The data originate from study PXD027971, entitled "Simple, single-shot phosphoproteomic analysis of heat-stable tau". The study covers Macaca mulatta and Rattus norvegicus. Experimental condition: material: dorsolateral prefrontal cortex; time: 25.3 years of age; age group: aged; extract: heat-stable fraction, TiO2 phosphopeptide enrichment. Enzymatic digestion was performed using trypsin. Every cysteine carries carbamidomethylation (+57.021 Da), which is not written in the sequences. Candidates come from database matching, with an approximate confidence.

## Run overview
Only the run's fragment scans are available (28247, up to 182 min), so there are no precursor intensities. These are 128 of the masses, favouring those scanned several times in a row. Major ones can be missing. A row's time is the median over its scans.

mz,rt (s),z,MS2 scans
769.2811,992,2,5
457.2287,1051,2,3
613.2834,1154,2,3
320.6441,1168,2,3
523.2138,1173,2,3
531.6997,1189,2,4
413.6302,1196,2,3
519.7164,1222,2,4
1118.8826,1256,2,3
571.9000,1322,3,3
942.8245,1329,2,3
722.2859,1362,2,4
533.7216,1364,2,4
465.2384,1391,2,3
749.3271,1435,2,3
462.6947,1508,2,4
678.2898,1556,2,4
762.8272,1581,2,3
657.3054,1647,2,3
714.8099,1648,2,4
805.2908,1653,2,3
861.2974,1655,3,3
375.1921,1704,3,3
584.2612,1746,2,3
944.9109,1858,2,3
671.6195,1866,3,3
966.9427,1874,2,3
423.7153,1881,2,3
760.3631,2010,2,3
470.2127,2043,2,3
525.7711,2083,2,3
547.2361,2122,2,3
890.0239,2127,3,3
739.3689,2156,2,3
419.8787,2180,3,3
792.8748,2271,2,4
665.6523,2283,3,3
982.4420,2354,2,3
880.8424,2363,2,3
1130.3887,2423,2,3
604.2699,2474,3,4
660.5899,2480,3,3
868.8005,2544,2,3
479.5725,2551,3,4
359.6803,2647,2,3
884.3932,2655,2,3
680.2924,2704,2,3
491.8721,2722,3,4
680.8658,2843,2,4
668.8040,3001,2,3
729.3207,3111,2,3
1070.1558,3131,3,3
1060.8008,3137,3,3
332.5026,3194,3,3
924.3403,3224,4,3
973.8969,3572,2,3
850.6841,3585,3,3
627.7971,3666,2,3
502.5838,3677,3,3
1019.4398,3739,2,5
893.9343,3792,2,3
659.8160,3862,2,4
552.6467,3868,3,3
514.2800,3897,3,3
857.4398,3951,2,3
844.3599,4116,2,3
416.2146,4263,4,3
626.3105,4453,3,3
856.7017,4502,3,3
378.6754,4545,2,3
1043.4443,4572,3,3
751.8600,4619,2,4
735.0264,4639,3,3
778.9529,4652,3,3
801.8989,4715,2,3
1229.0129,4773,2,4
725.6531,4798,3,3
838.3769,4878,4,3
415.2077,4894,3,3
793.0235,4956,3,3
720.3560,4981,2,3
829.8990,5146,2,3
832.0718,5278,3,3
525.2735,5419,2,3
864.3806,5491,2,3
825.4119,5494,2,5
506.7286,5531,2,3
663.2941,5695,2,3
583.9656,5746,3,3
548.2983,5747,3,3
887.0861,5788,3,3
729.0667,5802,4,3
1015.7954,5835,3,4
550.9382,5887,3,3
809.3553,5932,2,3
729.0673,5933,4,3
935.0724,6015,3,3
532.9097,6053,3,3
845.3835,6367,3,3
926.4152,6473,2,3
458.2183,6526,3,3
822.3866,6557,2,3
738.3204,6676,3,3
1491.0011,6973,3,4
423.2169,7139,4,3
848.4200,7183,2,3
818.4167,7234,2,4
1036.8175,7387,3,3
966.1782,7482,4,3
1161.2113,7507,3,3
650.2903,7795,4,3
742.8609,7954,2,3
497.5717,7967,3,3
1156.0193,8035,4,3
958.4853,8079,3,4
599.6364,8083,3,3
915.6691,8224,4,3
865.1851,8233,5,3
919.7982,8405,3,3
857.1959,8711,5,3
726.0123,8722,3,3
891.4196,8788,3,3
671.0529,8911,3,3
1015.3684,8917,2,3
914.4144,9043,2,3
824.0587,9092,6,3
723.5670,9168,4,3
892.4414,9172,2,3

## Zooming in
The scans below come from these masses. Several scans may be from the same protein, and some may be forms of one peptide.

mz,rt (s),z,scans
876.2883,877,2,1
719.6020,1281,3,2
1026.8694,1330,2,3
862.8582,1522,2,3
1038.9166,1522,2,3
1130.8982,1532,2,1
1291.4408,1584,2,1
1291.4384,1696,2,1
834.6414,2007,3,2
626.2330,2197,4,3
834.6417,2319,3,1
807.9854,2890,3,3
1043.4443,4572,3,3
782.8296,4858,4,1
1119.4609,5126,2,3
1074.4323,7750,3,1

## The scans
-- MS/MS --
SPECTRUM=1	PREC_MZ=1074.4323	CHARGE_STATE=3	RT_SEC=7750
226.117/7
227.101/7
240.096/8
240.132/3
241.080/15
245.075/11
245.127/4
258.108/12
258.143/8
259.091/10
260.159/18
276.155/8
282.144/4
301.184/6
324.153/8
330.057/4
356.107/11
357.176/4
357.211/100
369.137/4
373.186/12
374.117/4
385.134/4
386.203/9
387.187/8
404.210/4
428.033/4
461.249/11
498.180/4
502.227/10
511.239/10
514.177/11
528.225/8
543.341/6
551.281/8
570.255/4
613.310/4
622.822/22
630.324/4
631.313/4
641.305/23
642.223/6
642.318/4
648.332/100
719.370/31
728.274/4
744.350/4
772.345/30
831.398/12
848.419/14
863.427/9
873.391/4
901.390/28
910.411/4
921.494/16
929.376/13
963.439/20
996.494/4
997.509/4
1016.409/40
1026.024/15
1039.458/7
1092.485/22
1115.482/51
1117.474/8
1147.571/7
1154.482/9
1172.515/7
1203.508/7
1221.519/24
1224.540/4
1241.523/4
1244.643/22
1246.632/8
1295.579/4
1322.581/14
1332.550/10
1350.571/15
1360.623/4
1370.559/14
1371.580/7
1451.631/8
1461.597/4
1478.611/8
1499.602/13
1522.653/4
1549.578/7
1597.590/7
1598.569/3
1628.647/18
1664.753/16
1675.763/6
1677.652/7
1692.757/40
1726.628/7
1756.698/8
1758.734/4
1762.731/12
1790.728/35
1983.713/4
Peaks accounted for: y2 at 276.155, y3 at 404.210, y4 at 551.281, y5 at 648.332, y6 at 719.370, y7 at 848.419, y8 at 963.439, y9 at 1092.485, y10 at 1221.519, y11 at 1350.571, y12 at 1478.611, y2-H2O at 258.143, y3-H2O at 386.203, y3-NH3 at 387.187, y5-H2O at 630.324, y5-NH3 at 631.313, y7-NH3 at 831.398, y10-H2O at 1203.508, y11-H2O at 1332.550, y12-NH3 at 1461.597, b4-NH3 at 528.225, b5-NH3 at 641.305, b6-NH3 at 772.345, b7-NH3 at 901.390, b8-NH3 at 1016.409, b9-NH3 at 1115.482, b10-NH3 at 1172.515, b13-NH3 at 1597.590, b14-NH3 at 1726.628, b16-NH3 at 1983.713, EQ-H2O internal at 240.096, EE-H2O internal at 241.080, ED internal at 245.075, PF internal at 245.127, EQ internal at 258.108, EE internal at 259.091, EED-H2O internal at 356.107, PFQ internal at 373.186, EED internal at 374.117, PFQE internal at 502.227
Proposed peptide: QREMLMEDVGS(+79.97)EEEQEEEDEAPFQEK
Conf.: 90%

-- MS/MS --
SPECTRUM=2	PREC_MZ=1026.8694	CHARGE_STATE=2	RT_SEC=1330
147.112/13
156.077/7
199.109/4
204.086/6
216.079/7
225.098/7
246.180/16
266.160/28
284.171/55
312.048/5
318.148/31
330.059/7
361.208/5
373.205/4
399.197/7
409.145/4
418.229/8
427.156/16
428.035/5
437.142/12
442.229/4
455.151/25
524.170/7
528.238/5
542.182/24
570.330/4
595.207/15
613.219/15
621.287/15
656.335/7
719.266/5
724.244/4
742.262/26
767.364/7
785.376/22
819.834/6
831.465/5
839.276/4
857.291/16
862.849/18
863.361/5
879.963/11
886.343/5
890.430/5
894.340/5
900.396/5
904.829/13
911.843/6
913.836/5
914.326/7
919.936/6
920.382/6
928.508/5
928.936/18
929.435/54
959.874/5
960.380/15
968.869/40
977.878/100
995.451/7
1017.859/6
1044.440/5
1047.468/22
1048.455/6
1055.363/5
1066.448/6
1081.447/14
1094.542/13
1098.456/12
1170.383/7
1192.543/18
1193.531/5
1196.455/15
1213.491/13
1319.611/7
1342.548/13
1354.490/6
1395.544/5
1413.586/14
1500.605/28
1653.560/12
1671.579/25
Peaks accounted for: y1 at 147.112, y2 at 284.171, y3 at 399.197, y4 at 528.238, y5 at 656.335, y6 at 785.376, y7 at 900.396, y15 2+ at 911.843, b4 at 455.151, b5 at 542.182, b6 at 613.219, b7 at 742.262, b8 at 857.291, y2-H2O at 266.160, y6-H2O at 767.364, y10-H3PO4 at 1213.491, y11-H3PO4 at 1342.548, y13-H3PO4 at 1500.605, y15-H3PO4 2+ at 862.849, b4-H2O at 437.142, b5-H2O at 524.170, b6-H2O at 595.207, b7-H2O at 724.244, b8-H2O at 839.276, b11-H3PO4 at 1170.383, b15-H3PO4 at 1671.579, b16-H3PO4 2+ at 904.829, a4 at 427.156, prec-H3PO4 2+ at 977.878, prec-H2O 2+ at 1017.859, SH internal at 225.098
Proposed peptide: DDSHSAEDS(+79.97)EDEKEDHK
Conf.: 99%

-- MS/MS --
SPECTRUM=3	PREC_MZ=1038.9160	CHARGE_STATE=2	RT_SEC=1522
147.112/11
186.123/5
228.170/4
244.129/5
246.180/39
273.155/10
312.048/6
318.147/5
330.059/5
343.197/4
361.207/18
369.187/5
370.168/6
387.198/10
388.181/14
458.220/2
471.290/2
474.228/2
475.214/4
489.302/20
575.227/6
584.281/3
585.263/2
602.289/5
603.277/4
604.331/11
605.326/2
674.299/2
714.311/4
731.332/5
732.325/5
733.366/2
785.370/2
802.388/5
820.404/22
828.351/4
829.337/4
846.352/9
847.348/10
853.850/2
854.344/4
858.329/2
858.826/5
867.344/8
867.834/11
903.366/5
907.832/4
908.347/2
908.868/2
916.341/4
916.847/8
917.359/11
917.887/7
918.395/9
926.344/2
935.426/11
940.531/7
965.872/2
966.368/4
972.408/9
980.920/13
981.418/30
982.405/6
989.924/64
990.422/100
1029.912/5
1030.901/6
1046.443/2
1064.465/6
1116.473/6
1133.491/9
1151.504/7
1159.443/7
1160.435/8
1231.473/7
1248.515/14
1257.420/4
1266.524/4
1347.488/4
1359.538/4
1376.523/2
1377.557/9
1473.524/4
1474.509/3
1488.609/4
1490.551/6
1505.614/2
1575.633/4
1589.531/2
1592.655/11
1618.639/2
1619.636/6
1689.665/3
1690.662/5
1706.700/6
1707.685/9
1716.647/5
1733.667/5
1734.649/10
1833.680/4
Peaks accounted for: y1 at 147.112, y2 at 246.180, y3 at 361.207, y4 at 489.302, y5 at 604.331, y6 at 733.366, y7 at 820.404, y8 at 935.426, y9 at 1064.465, y10 at 1231.473, y14 at 1690.662, b3 at 273.155, b4 at 387.198, b5 at 474.228, b6 at 602.289, b7 at 731.332, b8 at 846.352, b11 at 1257.420, b13 at 1473.524, b15 at 1716.647, b15 2+ at 858.826, b16 2+ at 916.341, b17 2+ at 965.872, y2-H2O at 228.170, y3-H2O at 343.197, y4-H2O at 471.290, y7-H2O at 802.388, y8-NH3 at 918.395, y10-H3PO4 at 1133.491, y11-H3PO4 at 1248.515, y12-H3PO4 at 1377.557, y13-H3PO4 at 1505.614, y14-H3PO4 at 1592.655, y15-H3PO4 at 1706.700, y15-H3PO4 2+ at 853.850, y16-H3PO4 2+ at 917.887, b4-H2O at 369.187, b4-NH3 at 370.168, b6-H2O at 584.281, b6-NH3 at 585.263, b7-NH3 at 714.311, b8-H2O at 828.351, b8-NH3 at 829.337, b11-H3PO4 at 1159.443, b14-H3PO4 at 1490.551, b15-H3PO4 at 1618.639, b16-H3PO4 at 1733.667, b16-H3PO4 2+ at 867.344, b16-NH3 2+ at 907.832, prec-H3PO4 2+ at 989.924, prec-H2O 2+ at 1029.912, GK internal at 186.123, DK internal at 244.129, DKDV internal at 458.220, y15-H3PO4 2+ iso1 at 854.344, b16 2+ iso1 at 916.847, b17 2+ iso1 at 966.368, prec-H3PO4 2+ iso1 at 990.422
Proposed peptide: SGKNSQEDS(+79.97)EDSEDKDVK
Conf.: 99%

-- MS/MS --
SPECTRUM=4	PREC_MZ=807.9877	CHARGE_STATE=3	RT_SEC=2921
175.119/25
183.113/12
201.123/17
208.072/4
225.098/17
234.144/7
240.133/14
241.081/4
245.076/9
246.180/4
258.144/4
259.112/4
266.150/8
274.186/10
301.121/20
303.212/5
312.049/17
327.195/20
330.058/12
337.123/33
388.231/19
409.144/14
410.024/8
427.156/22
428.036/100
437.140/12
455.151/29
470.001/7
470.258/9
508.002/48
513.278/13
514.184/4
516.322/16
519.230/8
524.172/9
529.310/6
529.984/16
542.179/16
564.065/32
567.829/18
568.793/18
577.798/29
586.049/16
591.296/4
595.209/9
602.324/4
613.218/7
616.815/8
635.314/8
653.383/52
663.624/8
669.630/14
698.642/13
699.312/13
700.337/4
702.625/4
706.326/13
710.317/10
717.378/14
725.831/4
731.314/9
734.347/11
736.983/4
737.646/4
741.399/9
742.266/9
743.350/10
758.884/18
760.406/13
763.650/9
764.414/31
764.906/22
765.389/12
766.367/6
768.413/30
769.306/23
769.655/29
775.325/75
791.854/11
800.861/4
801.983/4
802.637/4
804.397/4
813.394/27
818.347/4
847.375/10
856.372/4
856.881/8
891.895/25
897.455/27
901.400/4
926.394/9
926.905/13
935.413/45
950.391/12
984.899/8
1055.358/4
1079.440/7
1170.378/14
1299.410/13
Relative to scan 2, the neutral mass is about 369.22 Da heavier. Shared peaks include scan 2's b4, b5, b6 and b7. Shifted by that mass: scan 2's y1 to 516.322 (y4 here), y2 to 653.383 (y5 here), y3 to 768.413 (y6 here), y4 to 897.455 (y7 here).
Peaks accounted for: y1 at 175.119, y2 at 274.186, y3 at 388.231, y4 at 516.322, y5 at 653.383, y5 2+ at 327.195, y6 at 768.413, y7 at 897.455, y8 2+ at 513.278, y9 2+ at 577.798, y10 2+ at 635.314, b4 at 455.151, b5 at 542.179, b6 at 613.218, b7 at 742.266, y9-H2O 2+ at 568.793, y12-H3PO4 2+ at 734.347, y13-H3PO4 2+ at 791.854, y14-H3PO4 2+ at 856.372, y15-H3PO4 2+ at 891.895, y16-H3PO4 2+ at 935.413, b4-H2O at 437.140, b5-H2O at 524.172, b6-H2O at 595.209, b10-H3PO4 at 1055.358, b11-H3PO4 at 1170.378, b12-H3PO4 at 1299.410, a4 at 427.156, prec-H3PO4 3+ at 775.325, prec-H2O 3+ at 801.983
Proposed peptide: DDSHSAEDS(+79.97)EDEKEDHKNVR
Conf.: 99%

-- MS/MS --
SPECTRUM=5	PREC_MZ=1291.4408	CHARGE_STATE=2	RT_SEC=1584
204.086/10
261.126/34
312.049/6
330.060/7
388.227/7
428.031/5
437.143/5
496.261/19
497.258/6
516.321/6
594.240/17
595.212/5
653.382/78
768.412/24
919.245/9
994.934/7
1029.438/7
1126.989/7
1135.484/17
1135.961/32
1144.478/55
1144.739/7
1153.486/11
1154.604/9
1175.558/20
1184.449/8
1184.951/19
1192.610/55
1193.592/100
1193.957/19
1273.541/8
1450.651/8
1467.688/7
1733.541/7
Compared with scan 4, the neutral mass is about 159.93 Da heavier. Shared peaks include scan 4's y3, y4, y5 and y6.
Peaks accounted for: y3 at 388.227, y4 at 516.321, y5 at 653.382, y6 at 768.412, y9 at 1154.604, y12-H3PO4 at 1467.688, y19-H3PO4 2+ at 1184.951, b4-H3PO4 at 437.143, b8-H3PO4 at 919.245
Proposed peptide: DDS(+79.97)HS(+79.97)AEDS(+79.97)EDEKEDHKNVR
Conf.: 75%

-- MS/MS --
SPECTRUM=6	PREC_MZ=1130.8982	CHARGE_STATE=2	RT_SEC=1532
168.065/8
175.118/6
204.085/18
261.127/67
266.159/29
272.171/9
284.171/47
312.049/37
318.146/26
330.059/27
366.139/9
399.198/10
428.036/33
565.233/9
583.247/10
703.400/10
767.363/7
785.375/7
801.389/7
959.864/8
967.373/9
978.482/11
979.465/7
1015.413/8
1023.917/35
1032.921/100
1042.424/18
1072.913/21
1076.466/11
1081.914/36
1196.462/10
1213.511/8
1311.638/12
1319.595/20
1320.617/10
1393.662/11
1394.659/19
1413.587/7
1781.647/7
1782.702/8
Relative to scan 2, this peptide measures about 208.06 Da heavier. Shared peaks include that scan's y2, y3 and y6.
Peaks accounted for: y2 at 284.171, y3 at 399.198, y6 at 785.375, b5 at 583.247, y2-H2O at 266.159, y6-H2O at 767.363, y12-H3PO4 at 1413.587, b5-H2O at 565.233, b9-H3PO4 at 967.373, prec-H3PO4 2+ at 1081.914
Proposed peptide: KDDSHS(+79.97)AEDS(+79.97)EDEKEDHK
Conf.: 85%

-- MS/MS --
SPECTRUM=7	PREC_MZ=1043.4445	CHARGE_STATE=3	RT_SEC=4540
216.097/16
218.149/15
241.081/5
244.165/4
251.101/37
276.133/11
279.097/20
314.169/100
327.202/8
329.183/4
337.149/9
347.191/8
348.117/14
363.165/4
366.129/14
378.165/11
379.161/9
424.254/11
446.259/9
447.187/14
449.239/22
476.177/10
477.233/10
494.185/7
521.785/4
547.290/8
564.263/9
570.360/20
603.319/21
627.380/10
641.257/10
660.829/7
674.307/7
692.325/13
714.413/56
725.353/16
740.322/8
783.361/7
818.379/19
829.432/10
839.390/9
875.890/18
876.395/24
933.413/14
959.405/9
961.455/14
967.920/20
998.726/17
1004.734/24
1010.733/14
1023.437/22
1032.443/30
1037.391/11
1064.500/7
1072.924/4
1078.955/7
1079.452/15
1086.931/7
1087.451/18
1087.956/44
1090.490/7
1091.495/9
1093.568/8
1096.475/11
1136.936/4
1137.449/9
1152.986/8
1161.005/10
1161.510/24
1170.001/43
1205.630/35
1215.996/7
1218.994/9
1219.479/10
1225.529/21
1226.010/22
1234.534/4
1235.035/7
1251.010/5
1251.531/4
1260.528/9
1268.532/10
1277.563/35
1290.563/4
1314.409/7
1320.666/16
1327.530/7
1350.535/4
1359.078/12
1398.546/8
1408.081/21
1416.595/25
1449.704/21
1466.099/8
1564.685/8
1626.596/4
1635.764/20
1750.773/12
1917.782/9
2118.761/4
Peaks accounted for: y5 at 570.360, y6 at 627.380, y7 at 714.413, y8 at 829.432, y10 2+ at 521.785, y11 at 1205.630, y11 2+ at 603.319, y12 at 1320.666, y12 2+ at 660.829, y13 at 1449.704, y13 2+ at 725.353, y15 at 1635.764, y15 2+ at 818.379, y16 at 1750.773, y16 2+ at 875.890, y17 2+ at 933.413, y21 2+ at 1218.994, y24 2+ at 1408.081, b3 at 314.169, b4 at 477.233, b5 at 564.263, b6 at 692.325, b7 at 839.390, b9 at 1096.475, y18-H3PO4 2+ at 967.920, y19-H3PO4 2+ at 1032.443, y19-NH3 2+ at 1072.924, y20-NH3 2+ at 1136.936, y21-H3PO4 2+ at 1170.001, y23-H3PO4 2+ at 1277.563, y24-H3PO4 2+ at 1359.078, y25-H3PO4 2+ at 1416.595, b6-H2O at 674.307, b9-NH3 at 1079.452, a4 at 449.239, SQ internal at 216.097, YS internal at 251.101, QF internal at 276.133, DY internal at 279.097, PTK internal at 327.202, DYS-H2O internal at 348.117, SQF internal at 363.165, DYS internal at 366.129, VDY internal at 378.165, YSQ internal at 379.161, PPTK internal at 424.254, DYSQ internal at 494.185, y16 2+ iso1 at 876.395
Proposed peptide: VVDYSQFQES(+79.97)DDADEDYGRDSGPPTKK
Conf.: 90%

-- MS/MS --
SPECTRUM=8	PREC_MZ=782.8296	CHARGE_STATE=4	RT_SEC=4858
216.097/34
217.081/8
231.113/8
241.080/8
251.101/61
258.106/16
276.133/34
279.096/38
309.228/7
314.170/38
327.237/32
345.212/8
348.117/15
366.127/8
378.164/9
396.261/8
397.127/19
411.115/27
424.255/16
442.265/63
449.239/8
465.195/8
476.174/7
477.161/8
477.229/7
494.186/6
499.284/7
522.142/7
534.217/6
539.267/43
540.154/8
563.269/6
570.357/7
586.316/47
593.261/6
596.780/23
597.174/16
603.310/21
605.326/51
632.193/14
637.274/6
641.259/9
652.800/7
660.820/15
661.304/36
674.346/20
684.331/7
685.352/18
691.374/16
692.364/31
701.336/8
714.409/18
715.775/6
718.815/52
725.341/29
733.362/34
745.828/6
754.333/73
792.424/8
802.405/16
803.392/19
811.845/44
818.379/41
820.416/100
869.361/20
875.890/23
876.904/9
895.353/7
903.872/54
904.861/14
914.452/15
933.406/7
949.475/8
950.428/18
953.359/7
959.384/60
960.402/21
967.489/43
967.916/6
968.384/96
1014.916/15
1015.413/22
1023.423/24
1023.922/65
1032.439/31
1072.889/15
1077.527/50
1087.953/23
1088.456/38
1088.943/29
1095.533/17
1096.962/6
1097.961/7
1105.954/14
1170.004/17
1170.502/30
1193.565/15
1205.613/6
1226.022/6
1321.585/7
Peaks accounted for: y3 at 345.212, y5 at 499.284, y6 at 586.316, y7 at 701.336, y10 at 1077.527, y10 2+ at 539.267, y11 2+ at 596.780, y12 at 1321.585, y12 2+ at 661.304, y13 2+ at 718.815, y14 2+ at 754.333, y15 2+ at 811.845, y16 2+ at 869.361, b3 at 327.237, b4 at 442.265, b5 at 605.326, b6 at 692.364, b7 at 820.416, b8 at 967.489, b9 at 1095.533, y14-NH3 2+ at 745.828, y17-H3PO4 2+ at 903.872, y18-H3PO4 2+ at 968.384, y19-NH3 2+ at 1072.889, y20-H3PO4 2+ at 1105.954, b3-H2O at 309.228, b4-H2O at 424.255, b6-H2O at 674.346, b7-H2O at 802.405, b7-NH3 at 803.392, b8-H2O at 949.475, b15-H2O 2+ at 895.353, a7 at 792.424, SQ internal at 216.097, YS internal at 251.101, QE internal at 258.106, QF internal at 276.133, DY internal at 279.096, VVD internal at 314.170, DYS-H2O internal at 348.117, DYS internal at 366.127, VDY internal at 378.164, VDYS internal at 465.195, VVDY internal at 477.229, DYSQ internal at 494.186
Proposed peptide: KVVDYSQFQES(+79.97)DDADEDYGRDSGPPTK
Conf.: 99%

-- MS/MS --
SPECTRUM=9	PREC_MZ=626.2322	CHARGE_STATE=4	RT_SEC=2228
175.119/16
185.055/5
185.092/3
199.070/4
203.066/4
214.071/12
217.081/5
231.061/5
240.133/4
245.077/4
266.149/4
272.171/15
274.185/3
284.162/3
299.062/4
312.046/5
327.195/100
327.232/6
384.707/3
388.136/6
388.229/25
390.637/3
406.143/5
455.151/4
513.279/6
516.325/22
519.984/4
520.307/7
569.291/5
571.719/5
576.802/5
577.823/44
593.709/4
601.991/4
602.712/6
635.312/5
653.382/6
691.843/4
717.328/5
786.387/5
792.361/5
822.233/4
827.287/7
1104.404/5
Compared with scan 4, the neutral mass is about 79.96 Da heavier. The peaks in common include that scan's y1, y2, y3, y4, y5, y5 2+, y8 2+ and y10 2+. Moved by the same mass: that scan's b7 to 822.233.
Peaks accounted for: y1 at 175.119, y2 at 274.185, y3 at 388.229, y4 at 516.325, y5 at 653.382, y5 2+ at 327.195, y6 2+ at 384.707, y8 2+ at 513.279, y10 2+ at 635.312, b2 at 231.061, b4 at 455.151, b7 at 822.233, y9-NH3 2+ at 569.291, a2 at 203.066, ED-CO internal at 217.081, ED internal at 245.077
Proposed peptide: DDSHS(+79.97)AEDS(+79.97)EDEKEDHKNVR
Conf.: 85%
Other possibilities: DDS(+79.97)HSAEDS(+79.97)EDEKEDHKNVR (10%)
Too few site-determining ions to place the modification firmly.

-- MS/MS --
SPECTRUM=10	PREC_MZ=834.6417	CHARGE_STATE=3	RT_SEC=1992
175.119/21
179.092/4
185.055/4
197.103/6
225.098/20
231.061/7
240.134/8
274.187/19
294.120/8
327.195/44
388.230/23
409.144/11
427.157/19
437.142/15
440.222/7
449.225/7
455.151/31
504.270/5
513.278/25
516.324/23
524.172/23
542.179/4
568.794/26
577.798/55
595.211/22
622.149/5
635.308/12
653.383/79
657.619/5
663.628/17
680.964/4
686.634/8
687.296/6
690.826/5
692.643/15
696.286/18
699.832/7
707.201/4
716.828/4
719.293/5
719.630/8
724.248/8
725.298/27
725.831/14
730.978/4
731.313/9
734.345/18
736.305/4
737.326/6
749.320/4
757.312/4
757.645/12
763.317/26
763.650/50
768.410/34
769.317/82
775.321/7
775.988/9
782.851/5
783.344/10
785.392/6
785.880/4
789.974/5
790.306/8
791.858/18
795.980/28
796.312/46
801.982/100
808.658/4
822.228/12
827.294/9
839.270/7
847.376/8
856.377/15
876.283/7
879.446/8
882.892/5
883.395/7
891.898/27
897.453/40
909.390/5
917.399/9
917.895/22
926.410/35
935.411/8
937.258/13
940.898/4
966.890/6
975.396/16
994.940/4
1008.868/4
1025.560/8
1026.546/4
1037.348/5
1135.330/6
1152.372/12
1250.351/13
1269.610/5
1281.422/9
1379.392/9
The same neutral mass as scan 9, in a different charge state, but 4 min earlier. Shared peaks include scan 9's y1, y2, y3, y4, y5, y5 2+, y8 2+ and y10 2+.
Peaks accounted for: y1 at 175.119, y2 at 274.187, y3 at 388.230, y4 at 516.324, y5 at 653.383, y5 2+ at 327.195, y6 at 768.410, y7 at 897.453, y7 2+ at 449.225, y8 2+ at 513.278, y9 2+ at 577.798, y10 at 1269.610, y10 2+ at 635.308, y11 2+ at 699.832, b2 at 231.061, b4 at 455.151, b5 at 622.149, b7 at 822.228, b8 at 937.258, y7-H2O at 879.446, y7-H2O 2+ at 440.222, y8-H2O 2+ at 504.270, y9-H2O 2+ at 568.794, y11-H2O 2+ at 690.826, y12-H3PO4 2+ at 734.345, y13-H3PO4 2+ at 791.858, y14-H3PO4 2+ at 856.377, y15-H3PO4 2+ at 891.898, y16-H3PO4 2+ at 975.396, b4-H2O at 437.142, b5-H3PO4 at 524.172, b6-H3PO4 at 595.211, b7-H3PO4 at 724.248, b11-H3PO4 at 1250.351, b12-H3PO4 at 1379.392, b15-H3PO4 2+ at 876.283, a4 at 427.157, prec-H3PO4 3+ at 801.982, SH-CO internal at 197.103, SH internal at 225.098
Proposed peptide: DDSHS(+79.97)AEDS(+79.97)EDEKEDHKNVR
Conf.: 85%
Other possibilities: DDS(+79.97)HSAEDS(+79.97)EDEKEDHKNVR (15%)
Too few site-determining ions to place the modification firmly.

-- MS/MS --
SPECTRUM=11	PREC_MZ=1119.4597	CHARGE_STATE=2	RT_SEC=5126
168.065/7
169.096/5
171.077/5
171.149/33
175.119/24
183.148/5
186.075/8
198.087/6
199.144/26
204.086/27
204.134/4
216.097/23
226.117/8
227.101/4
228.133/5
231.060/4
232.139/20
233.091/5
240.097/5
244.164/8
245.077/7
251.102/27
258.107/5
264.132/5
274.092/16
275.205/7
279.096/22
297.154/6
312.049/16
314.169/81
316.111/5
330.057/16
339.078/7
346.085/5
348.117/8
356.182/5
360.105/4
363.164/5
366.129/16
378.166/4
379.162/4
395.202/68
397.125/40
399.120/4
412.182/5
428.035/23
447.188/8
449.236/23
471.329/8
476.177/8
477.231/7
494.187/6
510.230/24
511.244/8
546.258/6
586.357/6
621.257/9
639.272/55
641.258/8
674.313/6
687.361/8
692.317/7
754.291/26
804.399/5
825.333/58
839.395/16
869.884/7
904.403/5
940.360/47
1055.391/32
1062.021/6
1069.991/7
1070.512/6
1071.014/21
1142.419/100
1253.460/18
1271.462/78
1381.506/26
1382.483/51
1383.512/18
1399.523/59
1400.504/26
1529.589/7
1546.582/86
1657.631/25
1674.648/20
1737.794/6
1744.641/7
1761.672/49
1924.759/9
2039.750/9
Compared with scan 7, the neutral mass is about 890.41 Da lighter. Shared peaks include scan 7's b3, b4, b6 and b7.
Peaks accounted for: y1 at 175.119, y2 at 232.139, y3 at 395.202, y4 at 510.230, y5 at 639.272, y6 at 754.291, y7 at 825.333, y8 at 940.360, y9 at 1055.391, y10 at 1142.419, y11 at 1271.462, y12 at 1399.523, y13 at 1546.582, y14 at 1674.648, y15 at 1761.672, y16 at 1924.759, y17 at 2039.750, b2 at 199.144, b3 at 314.169, b4 at 477.231, b6 at 692.317, b7 at 839.395, y5-H2O at 621.257, y11-H2O at 1253.460, y12-H2O at 1381.506, y12-NH3 at 1382.483, y14-NH3 at 1657.631, y15-NH3 at 1744.641, b5-H2O at 546.258, b6-H2O at 674.313, a2 at 171.149, a4 at 449.236, SQ-H2O internal at 198.087, SQ internal at 216.097, DD internal at 231.060, YS-H2O internal at 233.091, QE-H2O internal at 240.097, DE internal at 245.077, YS internal at 251.102, QE internal at 258.107, DY internal at 279.096, ADE internal at 316.111, DYS-H2O internal at 348.117, DED internal at 360.105, SQF internal at 363.164, DYS internal at 366.129, VDY internal at 378.166, YSQ internal at 379.162, DYSQ internal at 494.187
Proposed peptide: VVDYSQFQESDDADEDYGR
Conf.: 99%

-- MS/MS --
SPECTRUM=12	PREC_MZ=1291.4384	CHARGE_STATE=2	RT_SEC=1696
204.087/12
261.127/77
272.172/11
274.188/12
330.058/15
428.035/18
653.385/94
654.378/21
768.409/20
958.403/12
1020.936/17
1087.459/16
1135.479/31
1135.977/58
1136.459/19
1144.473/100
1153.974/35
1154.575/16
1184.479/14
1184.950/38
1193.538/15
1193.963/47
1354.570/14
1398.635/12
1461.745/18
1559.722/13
Relative to scan 10, this peptide measures about 79.96 Da heavier. The peaks in common include that scan's y2, y5 and y6.
Peaks accounted for: y2 at 274.188, y5 at 653.385, y6 at 768.409, y9 at 1154.575, y11 at 1398.635, y19-H3PO4 2+ at 1184.950
Proposed peptide: DDS(+79.97)HS(+79.97)AEDS(+79.97)EDEKEDHKNVR
Conf.: 75%

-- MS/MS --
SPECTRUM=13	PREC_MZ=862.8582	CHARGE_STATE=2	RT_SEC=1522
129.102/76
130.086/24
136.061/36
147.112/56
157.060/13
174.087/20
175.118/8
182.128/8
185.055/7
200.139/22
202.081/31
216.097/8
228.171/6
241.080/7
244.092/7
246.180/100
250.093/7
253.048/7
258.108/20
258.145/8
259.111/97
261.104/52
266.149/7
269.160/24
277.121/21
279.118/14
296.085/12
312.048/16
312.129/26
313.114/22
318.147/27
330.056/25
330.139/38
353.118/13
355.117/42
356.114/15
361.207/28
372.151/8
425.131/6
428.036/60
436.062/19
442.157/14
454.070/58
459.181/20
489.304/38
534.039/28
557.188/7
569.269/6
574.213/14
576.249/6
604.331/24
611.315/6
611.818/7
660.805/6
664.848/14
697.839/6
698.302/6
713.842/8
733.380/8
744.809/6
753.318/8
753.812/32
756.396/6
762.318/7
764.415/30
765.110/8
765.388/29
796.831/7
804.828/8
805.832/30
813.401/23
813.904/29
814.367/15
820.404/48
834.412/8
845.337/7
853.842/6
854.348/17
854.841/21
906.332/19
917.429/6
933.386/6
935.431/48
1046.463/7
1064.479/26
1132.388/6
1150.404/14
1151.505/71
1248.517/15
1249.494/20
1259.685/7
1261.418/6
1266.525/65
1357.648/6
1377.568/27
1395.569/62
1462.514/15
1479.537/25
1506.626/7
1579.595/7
Compared with scan 3, this peptide measures about 352.12 Da lighter. Shared peaks include scan 3's y2, y3, y4, y5, y6, y7, y8 and y9.
Peaks accounted for: y1 at 147.112, y2 at 246.180, y3 at 361.207, y4 at 489.304, y5 at 604.331, y6 at 733.380, y7 at 820.404, y8 at 935.431, y9 at 1064.479, y10 at 1151.505, y10 2+ at 576.249, y11 at 1266.525, y12 at 1395.569, y13 2+ at 762.318, y14 2+ at 805.832, b2 at 202.081, b3 at 330.139, b4 at 459.181, b5 at 574.213, b13 at 1479.537, y1-H2O at 129.102, y1-NH3 at 130.086, y2-H2O at 228.171, y8-H2O at 917.429, y9-H2O at 1046.463, y11-H2O at 1248.517, y11-NH3 at 1249.494, y12-H2O at 1377.568, y13-NH3 at 1506.626, y13-H2O 2+ at 753.318, y13-NH3 2+ at 753.812, y14-H2O 2+ at 796.831, b2-NH3 at 185.055, b3-H2O at 312.129, b3-NH3 at 313.114, b4-NH3 at 442.157, b5-NH3 at 557.188, b13-NH3 at 1462.514, a2 at 174.087, prec-H2O 2+ at 853.842, prec-NH3 2+ at 854.348, SQ internal at 216.097, QE internal at 258.108
Proposed peptide: NSQEDSEDSEDKDVK
Conf.: 99%

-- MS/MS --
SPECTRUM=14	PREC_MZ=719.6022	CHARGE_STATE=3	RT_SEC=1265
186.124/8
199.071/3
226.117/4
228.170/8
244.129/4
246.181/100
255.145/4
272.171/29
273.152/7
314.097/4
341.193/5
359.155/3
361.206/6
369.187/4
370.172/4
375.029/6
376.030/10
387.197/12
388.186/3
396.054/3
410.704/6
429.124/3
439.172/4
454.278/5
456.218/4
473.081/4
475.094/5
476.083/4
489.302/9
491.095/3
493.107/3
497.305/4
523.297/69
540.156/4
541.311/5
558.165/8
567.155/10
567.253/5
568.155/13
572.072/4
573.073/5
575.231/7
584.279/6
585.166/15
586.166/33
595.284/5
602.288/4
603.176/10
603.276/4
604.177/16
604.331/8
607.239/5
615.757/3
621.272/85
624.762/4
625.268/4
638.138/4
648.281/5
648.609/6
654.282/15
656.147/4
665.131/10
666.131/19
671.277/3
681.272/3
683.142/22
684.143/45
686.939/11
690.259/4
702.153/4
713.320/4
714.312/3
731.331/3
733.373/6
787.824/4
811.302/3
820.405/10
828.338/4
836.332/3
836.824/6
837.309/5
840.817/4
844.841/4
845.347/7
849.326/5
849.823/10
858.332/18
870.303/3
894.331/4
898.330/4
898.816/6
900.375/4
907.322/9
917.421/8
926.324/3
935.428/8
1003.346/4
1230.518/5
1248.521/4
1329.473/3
Relative to scan 3, the neutral mass is about 79.97 Da heavier. The peaks in common include scan 3's b4, y2, y3, y4, y5, y6, y7 and y8. Moved by the same mass: that scan's b7 to 811.302, b8 to 926.324.
Peaks accounted for: y2 at 246.181, y3 at 361.206, y4 at 489.302, y5 at 604.331, y6 at 733.373, y7 at 820.405, y7 2+ at 410.704, y8 at 935.428, b3 at 273.152, b4 at 387.197, b7 at 811.302, b8 at 926.324, y2-H2O at 228.170, y8-H2O at 917.421, y10-H3PO4 2+ at 567.253, y10-H2O 2+ at 607.239, y11-H3PO4 at 1248.521, y11-NH3 at 1329.473, y11-H3PO4 2+ at 624.762, y14-H3PO4 2+ at 836.824, b3-H2O at 255.145, b4-H2O at 369.187, b4-NH3 at 370.172, b5-H3PO4 at 456.218, b6-H3PO4 at 584.279, b7-H3PO4 at 713.320, b8-H3PO4 at 828.338, b10-NH3 2+ at 603.176, b15-H3PO4 2+ at 849.823, b16-H3PO4 2+ at 907.322, a8 at 898.330, prec-H3PO4 3+ at 686.939, DKD internal at 359.155, y11-H3PO4 2+ iso1 at 625.268
Proposed peptide: SGKNS(+79.97)QEDS(+79.97)EDSEDKDVK
Conf.: 98%

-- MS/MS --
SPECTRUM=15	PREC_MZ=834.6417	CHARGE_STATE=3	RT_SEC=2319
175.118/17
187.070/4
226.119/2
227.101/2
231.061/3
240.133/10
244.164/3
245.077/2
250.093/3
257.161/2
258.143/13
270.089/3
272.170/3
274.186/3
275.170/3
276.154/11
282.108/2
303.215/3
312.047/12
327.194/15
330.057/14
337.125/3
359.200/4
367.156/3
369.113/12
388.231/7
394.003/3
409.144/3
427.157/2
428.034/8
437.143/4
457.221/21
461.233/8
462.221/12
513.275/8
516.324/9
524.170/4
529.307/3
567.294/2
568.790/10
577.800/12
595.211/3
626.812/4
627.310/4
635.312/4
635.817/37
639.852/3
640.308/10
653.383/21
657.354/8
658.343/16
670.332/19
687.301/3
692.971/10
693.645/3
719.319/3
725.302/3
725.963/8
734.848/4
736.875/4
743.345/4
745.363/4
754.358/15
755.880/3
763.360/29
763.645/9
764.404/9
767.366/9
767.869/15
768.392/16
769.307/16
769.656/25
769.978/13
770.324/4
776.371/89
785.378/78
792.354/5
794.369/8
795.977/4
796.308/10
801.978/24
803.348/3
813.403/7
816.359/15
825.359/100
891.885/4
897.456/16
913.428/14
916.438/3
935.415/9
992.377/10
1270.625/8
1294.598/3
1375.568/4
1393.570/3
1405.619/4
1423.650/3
The same precursor as scan 10, but 5 min later. A modification may sit on another residue here, which would move the fragments between the two sites. The peaks in common include scan 10's y3, y4, y5, y5 2+, y7, y8 2+, y9 2+ and y10 2+.
Peaks accounted for: y1 at 175.118, y2 at 274.186, y3 at 388.231, y4 at 516.324, y5 at 653.383, y5 2+ at 327.194, y7 at 897.456, y8 2+ at 513.275, y9 2+ at 577.800, y10 2+ at 635.312, b2 at 231.061, y2-NH3 at 257.161, y9-H2O 2+ at 568.790, y16-H3PO4 2+ at 935.415, b4-H3PO4 at 437.143, b5-H3PO4 at 524.170, b6-H3PO4 at 595.211, prec-H3PO4 3+ at 801.978
Proposed peptide: DDS(+79.97)HSAEDS(+79.97)EDEKEDHKNVR
Conf.: 65%
Other possibilities: DDS(+79.97)HS(+79.97)AEDSEDEKEDHKNVR (25%)
Too few site-determining ions to place the modification firmly.

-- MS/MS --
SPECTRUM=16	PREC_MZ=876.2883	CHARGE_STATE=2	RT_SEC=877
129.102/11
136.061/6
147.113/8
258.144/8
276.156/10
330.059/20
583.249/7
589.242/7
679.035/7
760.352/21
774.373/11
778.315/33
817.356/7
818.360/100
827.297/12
Peaks accounted for: y1 at 147.113, y2 at 276.156, b5 at 583.249, y1-H2O at 129.102, y2-H2O at 258.144, y5-H3PO4 at 589.242, prec-H3PO4 2+ at 827.297
Proposed peptide: KDDSHS(+79.97)AEDS(+79.97)EDEK
Conf.: 65%
Other possibilities: KDDS(+79.97)HSAEDS(+79.97)EDEK (15%); KDDS(+79.97)HS(+79.97)AEDSEDEK (5%)
Too few site-determining ions to place the modification firmly.

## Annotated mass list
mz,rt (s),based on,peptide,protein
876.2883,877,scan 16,KDDSHS(+79.97)AEDS(+79.97)EDEK (site uncertain),NUCKS1
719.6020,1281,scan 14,SGKNS(+79.97)QEDS(+79.97)EDSEDKDVK,NUCKS1
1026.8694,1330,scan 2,DDSHSAEDS(+79.97)EDEKEDHK,NUCKS1
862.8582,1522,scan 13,NSQEDSEDSEDKDVK,NUCKS1
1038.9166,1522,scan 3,SGKNSQEDS(+79.97)EDSEDKDVK,NUCKS1
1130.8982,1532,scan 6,KDDSHS(+79.97)AEDS(+79.97)EDEKEDHK,NUCKS1
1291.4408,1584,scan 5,DDS(+79.97)HS(+79.97)AEDS(+79.97)EDEKEDHKNVR (uncertain),"NUCKS1, if the peptide is right"
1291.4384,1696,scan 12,DDS(+79.97)HS(+79.97)AEDS(+79.97)EDEKEDHKNVR (uncertain),"NUCKS1, if the peptide is right"
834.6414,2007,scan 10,DDSHS(+79.97)AEDS(+79.97)EDEKEDHKNVR (site uncertain),NUCKS1
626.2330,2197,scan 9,DDSHS(+79.97)AEDS(+79.97)EDEKEDHKNVR (site uncertain),NUCKS1
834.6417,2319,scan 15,DDS(+79.97)HSAEDS(+79.97)EDEKEDHKNVR (site uncertain),NUCKS1
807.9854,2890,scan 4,DDSHSAEDS(+79.97)EDEKEDHKNVR,NUCKS1
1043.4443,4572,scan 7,VVDYSQFQES(+79.97)DDADEDYGRDSGPPTKK,NUCKS1
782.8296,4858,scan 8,KVVDYSQFQES(+79.97)DDADEDYGRDSGPPTK,NUCKS1
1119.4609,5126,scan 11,VVDYSQFQESDDADEDYGR,NUCKS1
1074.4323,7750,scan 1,QREMLMEDVGS(+79.97)EEEQEEEDEAPFQEK,NUCKS1

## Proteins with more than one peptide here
- Scans 1, 2, 3, 4, 6, 7, 8, 9, 10, 11, 13, 14, 15 and 16: 10 peptides of Nuclear casein kinase and cyclin dependent kinase substrate 1 (NUCKS1, A0A5F7ZFR6). These scans cover residues 14-41, 55-72, 75-95 and 108-133 of its 248 residues. Scans 5 and 12 may belong here too.